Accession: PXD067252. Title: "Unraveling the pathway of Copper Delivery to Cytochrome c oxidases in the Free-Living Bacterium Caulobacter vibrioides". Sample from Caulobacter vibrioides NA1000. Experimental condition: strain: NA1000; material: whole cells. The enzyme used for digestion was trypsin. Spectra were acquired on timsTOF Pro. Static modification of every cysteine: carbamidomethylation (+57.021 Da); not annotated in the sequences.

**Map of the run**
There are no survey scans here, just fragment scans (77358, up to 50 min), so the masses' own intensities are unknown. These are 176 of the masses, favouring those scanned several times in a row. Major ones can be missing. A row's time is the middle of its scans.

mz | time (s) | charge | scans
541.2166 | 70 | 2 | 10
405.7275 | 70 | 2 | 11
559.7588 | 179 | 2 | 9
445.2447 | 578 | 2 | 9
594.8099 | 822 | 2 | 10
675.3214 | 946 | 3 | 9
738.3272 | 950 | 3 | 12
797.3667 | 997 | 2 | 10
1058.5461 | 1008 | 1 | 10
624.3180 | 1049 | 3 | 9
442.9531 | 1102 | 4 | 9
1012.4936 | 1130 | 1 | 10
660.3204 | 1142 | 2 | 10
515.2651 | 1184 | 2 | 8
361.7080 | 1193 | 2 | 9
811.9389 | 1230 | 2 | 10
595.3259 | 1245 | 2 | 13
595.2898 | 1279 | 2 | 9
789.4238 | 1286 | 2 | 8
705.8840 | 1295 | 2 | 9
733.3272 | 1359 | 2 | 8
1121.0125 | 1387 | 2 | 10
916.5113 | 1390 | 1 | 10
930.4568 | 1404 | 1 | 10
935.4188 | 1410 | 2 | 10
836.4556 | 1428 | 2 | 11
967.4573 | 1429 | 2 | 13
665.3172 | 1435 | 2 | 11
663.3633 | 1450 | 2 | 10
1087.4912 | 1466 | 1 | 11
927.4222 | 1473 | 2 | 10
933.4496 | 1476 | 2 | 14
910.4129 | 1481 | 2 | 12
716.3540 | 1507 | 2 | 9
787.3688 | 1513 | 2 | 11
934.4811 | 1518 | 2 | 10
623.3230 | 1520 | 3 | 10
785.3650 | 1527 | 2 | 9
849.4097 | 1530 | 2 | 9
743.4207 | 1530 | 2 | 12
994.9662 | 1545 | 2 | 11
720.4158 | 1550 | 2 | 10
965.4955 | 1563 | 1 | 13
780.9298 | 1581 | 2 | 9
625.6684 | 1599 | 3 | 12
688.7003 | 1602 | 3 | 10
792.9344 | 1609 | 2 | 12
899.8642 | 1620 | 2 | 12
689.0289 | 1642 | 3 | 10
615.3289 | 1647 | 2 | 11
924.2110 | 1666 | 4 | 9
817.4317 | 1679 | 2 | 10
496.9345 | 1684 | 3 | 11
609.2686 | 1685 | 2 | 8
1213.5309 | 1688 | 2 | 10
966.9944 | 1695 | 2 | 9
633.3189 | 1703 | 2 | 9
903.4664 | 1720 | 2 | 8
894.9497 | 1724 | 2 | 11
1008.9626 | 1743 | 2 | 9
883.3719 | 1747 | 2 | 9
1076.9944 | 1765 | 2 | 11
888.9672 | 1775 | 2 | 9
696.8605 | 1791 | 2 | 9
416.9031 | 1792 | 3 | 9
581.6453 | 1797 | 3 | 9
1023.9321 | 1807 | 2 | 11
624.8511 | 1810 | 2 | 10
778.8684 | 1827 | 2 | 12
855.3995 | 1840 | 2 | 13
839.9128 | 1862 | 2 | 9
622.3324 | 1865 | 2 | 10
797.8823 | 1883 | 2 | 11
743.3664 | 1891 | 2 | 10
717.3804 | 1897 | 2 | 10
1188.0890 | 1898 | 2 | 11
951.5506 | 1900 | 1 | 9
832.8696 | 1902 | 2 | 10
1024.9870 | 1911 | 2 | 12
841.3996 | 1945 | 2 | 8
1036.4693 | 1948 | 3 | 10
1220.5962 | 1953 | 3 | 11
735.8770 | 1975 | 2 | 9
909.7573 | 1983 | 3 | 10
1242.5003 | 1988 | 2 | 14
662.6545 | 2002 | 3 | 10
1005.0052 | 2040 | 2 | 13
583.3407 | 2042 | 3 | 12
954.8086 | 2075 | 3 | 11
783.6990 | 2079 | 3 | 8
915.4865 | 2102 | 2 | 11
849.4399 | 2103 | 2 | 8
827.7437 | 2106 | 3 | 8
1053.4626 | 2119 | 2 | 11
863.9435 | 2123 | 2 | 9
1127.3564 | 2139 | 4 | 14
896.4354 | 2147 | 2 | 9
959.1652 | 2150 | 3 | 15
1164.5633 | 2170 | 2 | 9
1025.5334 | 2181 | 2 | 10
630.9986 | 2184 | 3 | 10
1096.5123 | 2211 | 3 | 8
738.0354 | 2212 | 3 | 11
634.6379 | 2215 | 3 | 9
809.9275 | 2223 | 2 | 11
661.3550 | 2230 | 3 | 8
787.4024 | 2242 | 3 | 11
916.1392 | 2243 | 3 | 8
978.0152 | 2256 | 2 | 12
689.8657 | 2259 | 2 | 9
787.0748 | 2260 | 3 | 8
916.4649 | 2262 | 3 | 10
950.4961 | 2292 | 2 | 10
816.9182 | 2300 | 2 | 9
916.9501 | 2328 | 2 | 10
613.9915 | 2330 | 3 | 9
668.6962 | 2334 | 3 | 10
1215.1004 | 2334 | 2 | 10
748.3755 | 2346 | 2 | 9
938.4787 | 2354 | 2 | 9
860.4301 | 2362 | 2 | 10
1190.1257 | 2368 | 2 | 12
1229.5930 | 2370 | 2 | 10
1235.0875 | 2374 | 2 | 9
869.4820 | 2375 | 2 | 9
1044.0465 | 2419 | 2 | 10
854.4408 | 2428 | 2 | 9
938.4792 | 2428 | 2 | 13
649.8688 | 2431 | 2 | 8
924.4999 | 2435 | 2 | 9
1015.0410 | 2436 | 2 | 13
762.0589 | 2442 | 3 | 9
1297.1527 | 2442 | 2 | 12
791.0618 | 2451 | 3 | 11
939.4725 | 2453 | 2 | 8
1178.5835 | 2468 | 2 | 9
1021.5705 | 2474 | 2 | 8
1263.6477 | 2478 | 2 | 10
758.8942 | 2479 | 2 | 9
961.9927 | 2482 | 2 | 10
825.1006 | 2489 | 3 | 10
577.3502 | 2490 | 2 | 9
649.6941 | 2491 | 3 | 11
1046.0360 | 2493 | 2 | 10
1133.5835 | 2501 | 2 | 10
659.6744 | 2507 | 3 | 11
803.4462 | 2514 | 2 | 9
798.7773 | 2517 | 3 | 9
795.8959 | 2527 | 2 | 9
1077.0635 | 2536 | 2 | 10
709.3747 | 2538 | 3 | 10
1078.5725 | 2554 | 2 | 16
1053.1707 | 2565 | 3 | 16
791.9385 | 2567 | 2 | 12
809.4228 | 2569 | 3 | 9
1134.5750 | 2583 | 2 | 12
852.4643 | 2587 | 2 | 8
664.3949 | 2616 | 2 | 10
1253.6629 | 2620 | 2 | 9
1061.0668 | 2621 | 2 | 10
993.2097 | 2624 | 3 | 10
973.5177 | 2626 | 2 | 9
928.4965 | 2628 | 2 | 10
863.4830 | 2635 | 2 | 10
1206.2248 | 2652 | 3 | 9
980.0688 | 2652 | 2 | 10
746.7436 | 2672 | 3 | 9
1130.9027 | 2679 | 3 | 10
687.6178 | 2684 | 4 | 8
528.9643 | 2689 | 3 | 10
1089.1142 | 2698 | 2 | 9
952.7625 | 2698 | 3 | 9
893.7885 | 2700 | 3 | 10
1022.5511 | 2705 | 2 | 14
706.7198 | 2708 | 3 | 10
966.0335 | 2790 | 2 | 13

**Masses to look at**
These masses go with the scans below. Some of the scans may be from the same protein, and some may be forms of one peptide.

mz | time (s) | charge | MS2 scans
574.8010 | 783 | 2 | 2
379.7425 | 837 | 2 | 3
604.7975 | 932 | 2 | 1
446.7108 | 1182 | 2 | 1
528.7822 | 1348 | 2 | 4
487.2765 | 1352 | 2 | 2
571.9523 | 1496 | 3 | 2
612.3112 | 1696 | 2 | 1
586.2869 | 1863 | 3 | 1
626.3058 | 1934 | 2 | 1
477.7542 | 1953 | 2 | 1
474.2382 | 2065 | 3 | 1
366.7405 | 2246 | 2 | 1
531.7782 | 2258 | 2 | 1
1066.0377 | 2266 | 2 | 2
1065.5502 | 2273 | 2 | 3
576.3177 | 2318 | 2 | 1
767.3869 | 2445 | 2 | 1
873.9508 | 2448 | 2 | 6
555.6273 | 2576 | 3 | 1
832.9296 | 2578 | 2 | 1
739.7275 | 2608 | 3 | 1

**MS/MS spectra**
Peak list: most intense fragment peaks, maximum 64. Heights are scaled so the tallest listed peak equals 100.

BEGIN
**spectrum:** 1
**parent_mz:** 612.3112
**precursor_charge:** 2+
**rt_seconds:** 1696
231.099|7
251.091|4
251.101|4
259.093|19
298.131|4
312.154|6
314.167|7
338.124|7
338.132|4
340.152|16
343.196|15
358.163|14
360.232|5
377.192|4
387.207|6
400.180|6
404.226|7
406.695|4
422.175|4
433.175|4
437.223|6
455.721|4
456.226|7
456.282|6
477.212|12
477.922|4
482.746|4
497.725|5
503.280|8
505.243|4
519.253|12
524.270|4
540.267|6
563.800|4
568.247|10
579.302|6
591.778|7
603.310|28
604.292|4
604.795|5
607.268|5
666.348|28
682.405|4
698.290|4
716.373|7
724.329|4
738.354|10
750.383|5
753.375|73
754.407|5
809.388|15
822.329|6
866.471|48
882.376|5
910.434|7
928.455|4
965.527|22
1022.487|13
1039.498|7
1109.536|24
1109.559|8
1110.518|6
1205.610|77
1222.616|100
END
Candidates:
1) EEVISYVQEK (prob. 0.99)
Annotation:
503.280 y4
666.348 y5
753.375 y6
377.192 y6++
866.471 y7
965.527 y8
259.093 b2
358.163 b3
340.152 b3-H2O
540.267 b5-H2O
231.099 a2
603.310 prec-H2O++

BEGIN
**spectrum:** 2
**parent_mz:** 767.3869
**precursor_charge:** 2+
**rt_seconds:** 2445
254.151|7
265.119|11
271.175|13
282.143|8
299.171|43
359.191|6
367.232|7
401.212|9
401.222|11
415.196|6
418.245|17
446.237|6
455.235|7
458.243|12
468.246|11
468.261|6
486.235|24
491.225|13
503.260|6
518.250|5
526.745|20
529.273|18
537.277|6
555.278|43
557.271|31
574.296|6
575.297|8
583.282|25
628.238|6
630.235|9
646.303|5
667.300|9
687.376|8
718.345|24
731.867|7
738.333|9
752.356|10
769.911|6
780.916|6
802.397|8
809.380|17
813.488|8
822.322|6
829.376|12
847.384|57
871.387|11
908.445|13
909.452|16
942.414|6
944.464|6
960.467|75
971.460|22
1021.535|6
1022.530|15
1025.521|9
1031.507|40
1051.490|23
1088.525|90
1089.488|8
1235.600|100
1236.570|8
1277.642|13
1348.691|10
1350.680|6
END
Candidates:
1) ANLFGALEYSSYAK (prob. 0.99)
Annotation:
468.246 y4
555.278 y5
718.345 y6
847.384 y7
960.467 y8
1031.507 y9
1088.525 y10
1235.600 y11
1348.691 y12
731.867 y13++
299.171 b3
446.237 b4
503.260 b5
574.296 b6
687.376 b7
537.277 y5-H2O
829.376 y7-H2O
415.196 y7-H2O++
282.143 b3-NH3
486.235 b5-NH3
557.271 b6-NH3
271.175 a3
418.245 a4
Likely interfering peptide: TYYRPDNAALIIVGNFDQTK (3+, m/z 767.06): b2 265.119, y6 752.356, y7 809.380, y8 908.445, y9 1021.535

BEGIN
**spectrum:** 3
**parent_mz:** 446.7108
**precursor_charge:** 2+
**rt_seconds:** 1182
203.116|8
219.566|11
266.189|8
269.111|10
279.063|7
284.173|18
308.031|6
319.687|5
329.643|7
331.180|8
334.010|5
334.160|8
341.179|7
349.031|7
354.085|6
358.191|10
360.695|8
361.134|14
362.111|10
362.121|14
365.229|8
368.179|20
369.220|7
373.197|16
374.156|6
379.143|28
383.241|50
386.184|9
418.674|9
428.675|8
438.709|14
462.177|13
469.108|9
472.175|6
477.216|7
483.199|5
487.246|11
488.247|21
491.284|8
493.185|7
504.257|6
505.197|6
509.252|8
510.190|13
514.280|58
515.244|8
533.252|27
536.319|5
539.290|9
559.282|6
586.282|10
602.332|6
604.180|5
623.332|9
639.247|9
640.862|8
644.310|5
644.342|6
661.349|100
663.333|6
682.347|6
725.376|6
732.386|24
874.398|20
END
Candidates:
1) CAFMVHK (prob. 0.99)
Annotation:
284.173 y2
383.241 y3
514.280 y4
661.349 y5
331.180 y5++
732.386 y6
379.143 b3
510.190 b4
365.229 y3-H2O
361.134 b3-H2O
515.244 internal FMVH

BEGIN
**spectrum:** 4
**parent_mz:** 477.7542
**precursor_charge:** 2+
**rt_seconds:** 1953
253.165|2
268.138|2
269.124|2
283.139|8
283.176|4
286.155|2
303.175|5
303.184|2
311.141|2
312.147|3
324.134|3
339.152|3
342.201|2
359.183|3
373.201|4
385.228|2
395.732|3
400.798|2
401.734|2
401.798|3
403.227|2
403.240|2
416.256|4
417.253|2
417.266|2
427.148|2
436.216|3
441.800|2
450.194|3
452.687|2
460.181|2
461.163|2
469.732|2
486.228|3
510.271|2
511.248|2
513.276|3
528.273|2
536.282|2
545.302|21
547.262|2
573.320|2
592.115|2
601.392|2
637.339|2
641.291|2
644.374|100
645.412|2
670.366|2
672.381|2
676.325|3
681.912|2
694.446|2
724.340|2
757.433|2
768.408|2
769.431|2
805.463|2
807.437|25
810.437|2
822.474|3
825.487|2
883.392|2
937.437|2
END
Candidates:
1) FYVELQR (prob. 0.99)
Annotation:
303.175 y2
416.256 y3
545.302 y4
644.374 y5
807.437 y6
311.141 b2
286.155 y2-NH3
528.273 y4-NH3
283.139 a2
342.201 internal VEL

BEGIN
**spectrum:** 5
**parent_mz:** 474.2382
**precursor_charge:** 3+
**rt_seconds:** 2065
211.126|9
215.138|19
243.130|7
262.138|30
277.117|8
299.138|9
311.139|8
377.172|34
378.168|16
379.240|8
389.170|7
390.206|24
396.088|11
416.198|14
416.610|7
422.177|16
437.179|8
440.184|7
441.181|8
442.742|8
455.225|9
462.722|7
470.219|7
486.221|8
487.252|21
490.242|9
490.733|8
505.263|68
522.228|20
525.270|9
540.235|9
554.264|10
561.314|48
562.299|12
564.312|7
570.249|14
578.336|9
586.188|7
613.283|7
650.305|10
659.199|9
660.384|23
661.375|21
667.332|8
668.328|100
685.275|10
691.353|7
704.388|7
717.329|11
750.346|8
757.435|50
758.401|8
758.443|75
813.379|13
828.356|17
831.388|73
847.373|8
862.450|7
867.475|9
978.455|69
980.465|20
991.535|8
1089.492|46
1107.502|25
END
Candidates:
1) SIIEFYYKDDK (prob. 0.99)
Annotation:
262.138 y2
377.172 y3
505.263 y4
668.328 y5
831.388 y6
416.198 y6++
978.455 y7
1107.502 y8
554.264 y8++
667.332 y10++
487.252 y4-H2O
650.305 y5-H2O
813.379 y6-H2O
1089.492 y8-H2O
277.117 internal EF
311.139 internal FY
440.184 internal EFY

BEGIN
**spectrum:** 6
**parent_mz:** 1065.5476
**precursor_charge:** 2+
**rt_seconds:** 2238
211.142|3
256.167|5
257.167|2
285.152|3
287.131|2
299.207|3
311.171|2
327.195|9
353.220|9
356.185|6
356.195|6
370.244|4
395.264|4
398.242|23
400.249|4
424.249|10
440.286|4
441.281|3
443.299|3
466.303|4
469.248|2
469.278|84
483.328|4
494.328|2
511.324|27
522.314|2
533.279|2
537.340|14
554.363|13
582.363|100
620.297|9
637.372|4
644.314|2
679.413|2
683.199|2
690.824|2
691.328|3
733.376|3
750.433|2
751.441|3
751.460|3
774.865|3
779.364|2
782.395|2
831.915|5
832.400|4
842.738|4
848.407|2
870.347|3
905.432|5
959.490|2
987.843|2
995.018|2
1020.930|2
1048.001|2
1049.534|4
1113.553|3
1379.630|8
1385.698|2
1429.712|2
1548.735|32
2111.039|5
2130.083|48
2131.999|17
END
Candidates:
1) AAALAALPAPYNTGDLSNGQSK (prob. 0.90)
Annotation:
620.297 y6
733.376 y7
848.407 y8
905.432 y9
690.824 y13++
1548.735 y15
774.865 y15++
398.242 b5
469.278 b6
582.363 b7
679.413 b8
370.244 a5
441.281 a6
554.363 a7
2130.083 prec
211.142 internal LP
256.167 internal AAL
353.220 internal AALP
691.328 y13++ isotope

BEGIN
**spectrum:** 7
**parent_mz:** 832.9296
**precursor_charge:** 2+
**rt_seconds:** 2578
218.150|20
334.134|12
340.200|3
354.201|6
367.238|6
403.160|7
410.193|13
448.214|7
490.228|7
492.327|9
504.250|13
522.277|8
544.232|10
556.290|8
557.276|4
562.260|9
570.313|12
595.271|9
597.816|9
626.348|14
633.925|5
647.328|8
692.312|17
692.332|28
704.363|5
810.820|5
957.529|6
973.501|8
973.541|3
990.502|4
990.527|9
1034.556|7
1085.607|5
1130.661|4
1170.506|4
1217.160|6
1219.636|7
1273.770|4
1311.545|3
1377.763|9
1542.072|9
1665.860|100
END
Candidates:
1) GFEIDLGKLPFDDAK (prob. 0.90)
Annotation:
218.150 y2
595.271 y5
692.332 y6
990.527 y9
334.134 b3
562.260 b5
973.541 b9
973.501 y9-NH3
1085.607 y10-H2O
544.232 b5-H2O

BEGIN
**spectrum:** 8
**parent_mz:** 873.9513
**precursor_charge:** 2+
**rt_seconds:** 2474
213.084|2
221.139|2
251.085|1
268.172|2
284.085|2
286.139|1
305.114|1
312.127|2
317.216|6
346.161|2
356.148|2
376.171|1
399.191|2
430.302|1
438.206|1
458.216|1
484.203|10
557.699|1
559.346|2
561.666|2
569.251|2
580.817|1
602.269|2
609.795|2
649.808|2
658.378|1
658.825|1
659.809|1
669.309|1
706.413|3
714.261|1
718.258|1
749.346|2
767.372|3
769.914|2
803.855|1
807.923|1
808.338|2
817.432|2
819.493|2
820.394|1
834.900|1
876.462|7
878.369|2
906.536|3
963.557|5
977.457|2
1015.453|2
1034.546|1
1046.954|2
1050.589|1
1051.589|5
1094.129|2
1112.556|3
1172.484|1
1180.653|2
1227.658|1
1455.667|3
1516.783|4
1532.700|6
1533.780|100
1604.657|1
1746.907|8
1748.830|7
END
Candidates:
1) NVPEEQSGSIFELVAK (prob. 0.99)
Annotation:
317.216 y3
430.302 y4
559.346 y5
706.413 y6
819.493 y7
906.536 y8
963.557 y9
1050.589 y10
1533.780 y14
569.251 b5
580.817 y11-H2O++
1516.783 y14-NH3
807.923 y15-H2O++
356.148 internal PEE
484.203 internal PEEQ

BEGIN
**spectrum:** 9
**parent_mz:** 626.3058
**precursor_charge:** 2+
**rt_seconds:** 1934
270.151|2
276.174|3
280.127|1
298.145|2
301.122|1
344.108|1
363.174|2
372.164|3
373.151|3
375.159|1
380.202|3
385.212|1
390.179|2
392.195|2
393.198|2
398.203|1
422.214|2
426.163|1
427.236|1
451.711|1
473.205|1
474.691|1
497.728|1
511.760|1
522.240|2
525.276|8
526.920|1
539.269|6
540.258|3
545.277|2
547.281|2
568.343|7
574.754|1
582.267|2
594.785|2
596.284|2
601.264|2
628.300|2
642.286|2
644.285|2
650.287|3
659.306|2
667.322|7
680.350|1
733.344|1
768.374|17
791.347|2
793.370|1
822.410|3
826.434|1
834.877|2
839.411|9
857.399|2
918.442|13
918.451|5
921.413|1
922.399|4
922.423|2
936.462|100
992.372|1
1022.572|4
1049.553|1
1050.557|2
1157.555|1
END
Candidates:
1) SDLPATQFNMK (prob. 0.99)
Annotation:
392.195 y3
539.269 y4
667.322 y5
768.374 y6
839.411 y7
936.462 y8
1049.553 y9
525.276 y9++
522.240 y4-NH3
650.287 y5-NH3
918.451 y8-H2O
298.145 b3-H2O
390.179 internal QFN
398.203 internal PATQ
545.277 internal PATQF
1050.557 y9 isotope

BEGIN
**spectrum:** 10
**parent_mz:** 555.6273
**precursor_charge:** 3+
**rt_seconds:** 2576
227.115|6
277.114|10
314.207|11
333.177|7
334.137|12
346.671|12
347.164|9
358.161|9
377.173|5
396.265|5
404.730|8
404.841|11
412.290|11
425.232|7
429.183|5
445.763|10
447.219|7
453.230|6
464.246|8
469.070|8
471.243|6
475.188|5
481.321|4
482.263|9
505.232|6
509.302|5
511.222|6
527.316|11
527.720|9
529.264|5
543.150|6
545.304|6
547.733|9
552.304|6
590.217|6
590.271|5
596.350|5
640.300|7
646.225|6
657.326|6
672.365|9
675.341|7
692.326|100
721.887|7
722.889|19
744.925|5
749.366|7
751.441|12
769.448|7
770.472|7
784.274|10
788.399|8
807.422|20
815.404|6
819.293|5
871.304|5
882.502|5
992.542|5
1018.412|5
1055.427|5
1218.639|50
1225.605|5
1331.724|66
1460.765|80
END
Candidates:
1) GFEIDLGKLPFDDAK (prob. 0.90)
Annotation:
333.177 y3
692.326 y6
346.671 y6++
552.304 y10++
1218.639 y11
1331.724 y12
1460.765 y13
334.137 b3
447.219 b4
675.341 b6
721.887 y13-H2O++
657.326 b6-H2O
358.161 internal EID
412.290 internal LGKL
471.243 internal EIDL
505.232 internal FEID

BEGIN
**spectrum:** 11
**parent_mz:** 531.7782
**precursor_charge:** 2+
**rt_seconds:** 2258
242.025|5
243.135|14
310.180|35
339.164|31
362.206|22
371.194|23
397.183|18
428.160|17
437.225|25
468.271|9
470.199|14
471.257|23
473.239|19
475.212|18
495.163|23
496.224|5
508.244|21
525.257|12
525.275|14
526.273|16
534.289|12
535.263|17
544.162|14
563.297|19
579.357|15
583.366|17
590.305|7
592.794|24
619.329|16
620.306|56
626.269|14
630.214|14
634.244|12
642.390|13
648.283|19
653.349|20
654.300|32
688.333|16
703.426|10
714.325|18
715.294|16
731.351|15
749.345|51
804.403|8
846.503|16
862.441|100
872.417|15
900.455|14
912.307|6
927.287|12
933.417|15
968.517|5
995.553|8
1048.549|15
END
Against scan 5, the neutral mass is about 358.15 Da lighter. Shifted by that mass: scan 5's y5 to 310.180 (y2 here), y6 to 473.239 (y3 here), y7 to 620.306 (y4 here), y8 to 749.345 (y5 here).
Candidates:
1) SIIEFYYK (prob. 0.99)
Annotation:
310.180 y2
473.239 y3
620.306 y4
749.345 y5
862.441 y6
731.351 y5-H2O

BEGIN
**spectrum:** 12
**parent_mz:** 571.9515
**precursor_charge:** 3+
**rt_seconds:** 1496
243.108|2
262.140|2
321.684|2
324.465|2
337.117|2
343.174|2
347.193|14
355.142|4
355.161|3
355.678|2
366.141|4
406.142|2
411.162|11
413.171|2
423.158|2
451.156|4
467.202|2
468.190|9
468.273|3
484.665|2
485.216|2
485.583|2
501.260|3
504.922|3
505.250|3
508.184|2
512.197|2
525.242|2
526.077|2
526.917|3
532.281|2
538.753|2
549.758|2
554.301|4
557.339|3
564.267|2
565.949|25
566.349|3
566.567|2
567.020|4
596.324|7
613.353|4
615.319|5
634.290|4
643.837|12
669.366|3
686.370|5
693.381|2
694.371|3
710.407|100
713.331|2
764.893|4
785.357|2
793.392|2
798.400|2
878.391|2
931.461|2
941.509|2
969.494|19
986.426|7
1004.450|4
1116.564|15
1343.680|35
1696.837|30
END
Candidates:
1) QGGQGGLFGSDPGAGRPR (prob. 0.99)
Annotation:
613.353 y6
710.407 y7
969.494 y10
1116.564 y11
615.319 y12++
643.837 y13++
1343.680 y14
764.893 y16++
793.392 y17++
243.108 b3
485.216 b6
1004.450 b11
468.273 y4-NH3
596.324 y6-NH3
693.381 y7-NH3
347.193 y7-NH3++
411.162 b5-NH3
467.202 b6-H2O
468.190 b6-NH3
785.357 b9-NH3
986.426 b11-H2O
713.331 b16-NH3++
565.949 prec-H2O+++

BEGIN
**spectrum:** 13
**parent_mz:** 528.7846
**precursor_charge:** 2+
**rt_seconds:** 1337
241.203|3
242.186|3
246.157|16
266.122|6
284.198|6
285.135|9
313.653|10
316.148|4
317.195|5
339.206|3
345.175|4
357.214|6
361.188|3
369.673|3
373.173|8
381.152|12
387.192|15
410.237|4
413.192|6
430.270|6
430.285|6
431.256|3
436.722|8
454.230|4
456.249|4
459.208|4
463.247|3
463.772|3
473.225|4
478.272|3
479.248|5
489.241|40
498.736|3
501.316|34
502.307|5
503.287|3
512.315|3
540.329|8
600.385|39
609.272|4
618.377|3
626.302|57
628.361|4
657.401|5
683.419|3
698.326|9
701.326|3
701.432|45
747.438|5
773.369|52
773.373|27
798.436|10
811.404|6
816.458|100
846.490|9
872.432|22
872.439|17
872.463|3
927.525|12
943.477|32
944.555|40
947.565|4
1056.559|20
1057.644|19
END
Candidates:
1) LAVFHQDAR (prob. 0.99)
Annotation:
246.157 y2
361.188 y3
489.241 y4
626.302 y5
313.653 y5++
773.369 y6
387.192 y6++
872.439 y7
436.722 y7++
943.477 y8
284.198 b3
811.404 b7
609.272 y5-NH3
1056.559 prec
381.152 internal HQD
413.192 internal FHQ

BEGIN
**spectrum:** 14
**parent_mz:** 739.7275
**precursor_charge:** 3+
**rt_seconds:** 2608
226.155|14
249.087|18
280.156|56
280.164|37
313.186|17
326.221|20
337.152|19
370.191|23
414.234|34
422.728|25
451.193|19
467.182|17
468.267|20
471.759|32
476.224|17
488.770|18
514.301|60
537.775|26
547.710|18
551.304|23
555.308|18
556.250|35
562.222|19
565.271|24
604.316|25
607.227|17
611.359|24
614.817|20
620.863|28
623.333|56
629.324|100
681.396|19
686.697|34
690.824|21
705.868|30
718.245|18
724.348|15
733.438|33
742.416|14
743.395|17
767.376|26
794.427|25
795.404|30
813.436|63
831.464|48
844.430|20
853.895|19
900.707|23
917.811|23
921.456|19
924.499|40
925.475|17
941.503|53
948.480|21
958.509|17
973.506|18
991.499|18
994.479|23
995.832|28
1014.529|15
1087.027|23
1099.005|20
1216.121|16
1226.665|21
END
Candidates:
1) MVPNNPAAPVTLAQAIDLEPR (prob. 0.90)
Annotation:
514.301 y4
629.324 y5
742.416 y6
813.436 y7
941.503 y8
1226.665 y11
831.464 y16++
556.250 b5
724.348 b7
991.499 b10
973.506 b10-H2O
313.186 internal LAQ
414.234 internal TLAQ
565.271 internal PNNPAA

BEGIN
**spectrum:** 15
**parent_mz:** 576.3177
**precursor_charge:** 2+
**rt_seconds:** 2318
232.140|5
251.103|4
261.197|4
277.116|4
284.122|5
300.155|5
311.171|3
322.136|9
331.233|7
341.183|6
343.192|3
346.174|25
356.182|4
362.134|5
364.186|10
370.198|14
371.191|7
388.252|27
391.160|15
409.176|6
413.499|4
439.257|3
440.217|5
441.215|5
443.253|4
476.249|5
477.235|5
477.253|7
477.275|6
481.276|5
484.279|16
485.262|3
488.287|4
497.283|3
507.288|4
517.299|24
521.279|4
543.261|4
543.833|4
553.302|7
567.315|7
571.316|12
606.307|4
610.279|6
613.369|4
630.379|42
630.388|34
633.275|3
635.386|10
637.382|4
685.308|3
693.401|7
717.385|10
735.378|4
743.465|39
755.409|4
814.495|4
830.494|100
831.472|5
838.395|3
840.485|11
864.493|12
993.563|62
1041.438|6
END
Candidates:
1) SAYSLLEGAIK (prob. 0.99)
Annotation:
331.233 y3
388.252 y4
517.299 y5
630.379 y6
743.465 y7
830.494 y8
993.563 y9
497.283 y9++
322.136 b3
409.176 b4
488.287 y9-H2O++
391.160 b4-H2O
567.315 prec-H2O++
251.103 internal YS
300.155 internal LEG
346.174 internal YSL-H2O
364.186 internal YSL
371.191 internal LEGA

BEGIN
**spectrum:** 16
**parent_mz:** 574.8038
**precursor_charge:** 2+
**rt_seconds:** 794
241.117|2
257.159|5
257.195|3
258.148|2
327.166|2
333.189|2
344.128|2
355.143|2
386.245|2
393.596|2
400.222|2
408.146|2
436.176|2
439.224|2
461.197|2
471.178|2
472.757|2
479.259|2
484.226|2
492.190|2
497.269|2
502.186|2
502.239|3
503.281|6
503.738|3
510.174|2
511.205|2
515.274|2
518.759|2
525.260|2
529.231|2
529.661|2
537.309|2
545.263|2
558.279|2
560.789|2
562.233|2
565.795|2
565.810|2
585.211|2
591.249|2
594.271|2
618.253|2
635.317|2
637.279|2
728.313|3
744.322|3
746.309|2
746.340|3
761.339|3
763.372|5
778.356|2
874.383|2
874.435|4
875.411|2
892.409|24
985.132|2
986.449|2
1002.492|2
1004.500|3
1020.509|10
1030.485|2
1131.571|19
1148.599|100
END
Candidates:
1) KKEEMDLQK (prob. 0.99)
Annotation:
503.281 y4
763.372 y6
892.409 y7
1020.509 y8
257.195 b2
386.245 b3
515.274 b4
258.148 b4++
761.339 b6
874.435 b7
1002.492 b8
257.159 y2-H2O
746.340 y6-NH3
874.383 y7-H2O
502.239 y8-NH3++
497.269 b4-H2O
744.322 b6-NH3
565.795 prec-H2O++
1148.599 prec

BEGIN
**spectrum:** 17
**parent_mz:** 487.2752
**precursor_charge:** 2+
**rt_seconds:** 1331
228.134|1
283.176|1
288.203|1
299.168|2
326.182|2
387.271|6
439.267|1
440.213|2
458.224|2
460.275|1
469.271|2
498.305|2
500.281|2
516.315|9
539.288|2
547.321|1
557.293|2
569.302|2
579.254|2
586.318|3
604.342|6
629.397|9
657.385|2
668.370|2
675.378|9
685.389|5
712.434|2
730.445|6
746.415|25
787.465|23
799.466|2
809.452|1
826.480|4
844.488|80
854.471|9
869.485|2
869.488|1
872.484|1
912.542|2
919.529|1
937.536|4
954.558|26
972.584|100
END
Candidates:
1) NIAAGSIATR (prob. 0.90)
Annotation:
547.321 y5
604.342 y6
675.378 y7
746.415 y8
228.134 b2
299.168 b3
Likely interfering peptide: KGGTLEVIR (2+, m/z 486.80): y2 288.203, y3 387.271, y4 516.315, b6 586.318, y5 629.397, b7 685.389, y6 730.445, y7 787.465, y8 844.488

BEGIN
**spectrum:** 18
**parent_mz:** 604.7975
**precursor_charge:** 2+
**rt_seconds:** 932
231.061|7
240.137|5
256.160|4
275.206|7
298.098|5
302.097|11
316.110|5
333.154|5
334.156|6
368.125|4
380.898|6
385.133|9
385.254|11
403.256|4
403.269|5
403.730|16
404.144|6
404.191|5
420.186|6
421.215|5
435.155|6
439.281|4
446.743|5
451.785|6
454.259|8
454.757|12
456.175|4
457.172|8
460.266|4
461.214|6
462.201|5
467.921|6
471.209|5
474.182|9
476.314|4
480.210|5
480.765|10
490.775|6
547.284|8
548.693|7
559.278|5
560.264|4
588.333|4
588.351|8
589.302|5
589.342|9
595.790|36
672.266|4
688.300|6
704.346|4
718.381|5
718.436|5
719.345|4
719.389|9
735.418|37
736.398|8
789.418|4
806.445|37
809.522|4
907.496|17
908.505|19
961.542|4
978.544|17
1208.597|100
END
Candidates:
1) DDATAFNAQKK (prob. 0.99)
Annotation:
275.206 y2
403.269 y3
588.351 y5
735.418 y6
806.445 y7
403.730 y7++
907.496 y8
454.259 y8++
978.544 y9
547.284 y10++
231.061 b2
302.097 b3
474.182 b5
385.254 y3-H2O
718.381 y6-NH3
789.418 y7-NH3
480.765 y9-H2O++
385.133 b4-H2O
456.175 b5-H2O
595.790 prec-H2O++
1208.597 prec
333.154 internal AFN
404.191 internal AFNA
461.214 internal FNAQ
908.505 y8 isotope

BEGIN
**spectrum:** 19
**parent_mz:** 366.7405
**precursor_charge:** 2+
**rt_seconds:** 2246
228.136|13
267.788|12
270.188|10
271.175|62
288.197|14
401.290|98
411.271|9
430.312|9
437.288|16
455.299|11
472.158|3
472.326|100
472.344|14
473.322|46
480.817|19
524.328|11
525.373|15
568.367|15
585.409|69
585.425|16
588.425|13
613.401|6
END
Candidates: unknown

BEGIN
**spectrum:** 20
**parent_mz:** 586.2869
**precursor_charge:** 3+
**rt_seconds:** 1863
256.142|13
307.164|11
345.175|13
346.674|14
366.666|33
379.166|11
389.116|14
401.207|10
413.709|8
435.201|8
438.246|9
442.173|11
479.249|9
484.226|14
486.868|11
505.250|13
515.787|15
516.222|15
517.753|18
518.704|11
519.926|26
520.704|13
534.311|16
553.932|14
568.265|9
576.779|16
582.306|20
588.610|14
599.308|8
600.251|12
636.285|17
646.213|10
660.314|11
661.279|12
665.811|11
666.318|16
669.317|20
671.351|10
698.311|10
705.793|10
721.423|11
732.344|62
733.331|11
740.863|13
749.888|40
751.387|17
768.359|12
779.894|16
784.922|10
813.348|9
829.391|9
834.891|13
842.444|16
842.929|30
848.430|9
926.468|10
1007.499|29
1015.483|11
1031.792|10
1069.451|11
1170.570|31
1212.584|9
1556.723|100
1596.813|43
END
Candidates:
1) VTPEHWFKPAEEMR (prob. 0.90)
Annotation:
435.201 y3
732.344 y6
366.666 y6++
1007.499 y8
665.811 y10++
1556.723 y12
829.391 y13++
599.308 internal HWFK
600.251 internal EHWF
666.318 y10++ isotope

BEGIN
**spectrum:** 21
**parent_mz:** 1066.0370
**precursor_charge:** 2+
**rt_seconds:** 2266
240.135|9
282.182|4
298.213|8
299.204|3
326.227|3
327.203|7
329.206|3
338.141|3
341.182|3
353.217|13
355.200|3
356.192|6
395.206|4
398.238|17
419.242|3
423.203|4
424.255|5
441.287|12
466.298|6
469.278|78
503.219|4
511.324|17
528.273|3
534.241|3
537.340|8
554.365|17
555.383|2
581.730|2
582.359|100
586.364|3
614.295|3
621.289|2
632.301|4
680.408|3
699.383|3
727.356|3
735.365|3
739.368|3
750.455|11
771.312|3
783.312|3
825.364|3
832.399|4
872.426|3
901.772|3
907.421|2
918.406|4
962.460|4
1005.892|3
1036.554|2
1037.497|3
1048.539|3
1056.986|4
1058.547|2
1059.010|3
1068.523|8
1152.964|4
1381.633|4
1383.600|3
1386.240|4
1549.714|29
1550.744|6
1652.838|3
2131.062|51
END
Candidates: not identified

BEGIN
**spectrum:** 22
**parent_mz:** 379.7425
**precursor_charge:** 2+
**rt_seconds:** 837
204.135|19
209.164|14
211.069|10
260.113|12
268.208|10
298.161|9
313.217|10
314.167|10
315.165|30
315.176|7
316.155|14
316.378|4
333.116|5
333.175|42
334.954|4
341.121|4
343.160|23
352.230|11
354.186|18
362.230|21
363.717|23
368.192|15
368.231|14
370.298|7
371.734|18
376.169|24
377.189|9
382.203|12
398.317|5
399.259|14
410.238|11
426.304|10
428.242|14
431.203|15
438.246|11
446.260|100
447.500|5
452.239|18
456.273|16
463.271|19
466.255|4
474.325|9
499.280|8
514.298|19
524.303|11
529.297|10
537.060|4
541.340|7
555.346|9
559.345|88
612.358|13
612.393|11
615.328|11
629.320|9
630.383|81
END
Candidates:
1) KAILEGK (prob. 0.99)
Annotation:
204.135 y2
333.175 y3
446.260 y4
559.345 y5
630.383 y6
426.304 b4
555.346 b5
315.165 y3-H2O
316.155 y3-NH3
428.242 y4-H2O
541.340 y5-H2O

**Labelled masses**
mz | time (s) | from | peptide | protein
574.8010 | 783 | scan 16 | KKEEMDLQK | dnaE1
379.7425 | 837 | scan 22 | KAILEGK | purC1
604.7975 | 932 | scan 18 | DDATAFNAQKK | purC1
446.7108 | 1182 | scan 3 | CAFMVHK | dnaE1
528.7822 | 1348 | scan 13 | LAVFHQDAR | dnaE1
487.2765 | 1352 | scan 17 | NIAAGSIATR | purC1
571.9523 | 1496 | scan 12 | QGGQGGLFGSDPGAGRPR | dnaE1
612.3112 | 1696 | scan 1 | EEVISYVQEK | dnaE1
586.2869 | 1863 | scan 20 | VTPEHWFKPAEEMR | dnaE1
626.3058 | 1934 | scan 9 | SDLPATQFNMK | dnaE1
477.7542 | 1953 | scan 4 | FYVELQR | dnaE1
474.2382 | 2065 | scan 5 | SIIEFYYKDDK | purC1
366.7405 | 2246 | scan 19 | unassigned | -
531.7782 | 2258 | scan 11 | SIIEFYYK | purC1
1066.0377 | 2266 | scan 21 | unassigned | -
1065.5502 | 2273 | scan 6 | AAALAALPAPYNTGDLSNGQSK | Cytochrome c (A0A0H3C7Q4)
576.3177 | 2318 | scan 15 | SAYSLLEGAIK | dnaE1
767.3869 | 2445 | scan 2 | ANLFGALEYSSYAK | dnaE1
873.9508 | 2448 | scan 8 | NVPEEQSGSIFELVAK | dnaE1
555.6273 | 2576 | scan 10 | GFEIDLGKLPFDDAK | dnaE1
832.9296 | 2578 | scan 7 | GFEIDLGKLPFDDAK | dnaE1
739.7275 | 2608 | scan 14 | MVPNNPAAPVTLAQAIDLEPR | dnaE1

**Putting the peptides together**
- Scans 1, 2, 3, 4, 7, 8, 9, 10, 12, 13, 14, 15, 16 and 20: 13 peptides of DNA polymerase III subunit alpha (dnaE1, B8GWS6). These scans cover residues 16-26, 48-61, 174-180, 241-254, 274-280, 415-424, 465-485, 539-549, 581-595, 709-717, 728-743, 790-798 and 909-926 of its 1143 residues.
- Scans 5, 11, 17, 18 and 22: 5 peptides of Phosphoribosylaminoimidazole-succinocarboxamide synthase 1 (purC1, Q9A5F9). These scans cover residues 31-47, 96-105 and 117-127 of its 252 residues.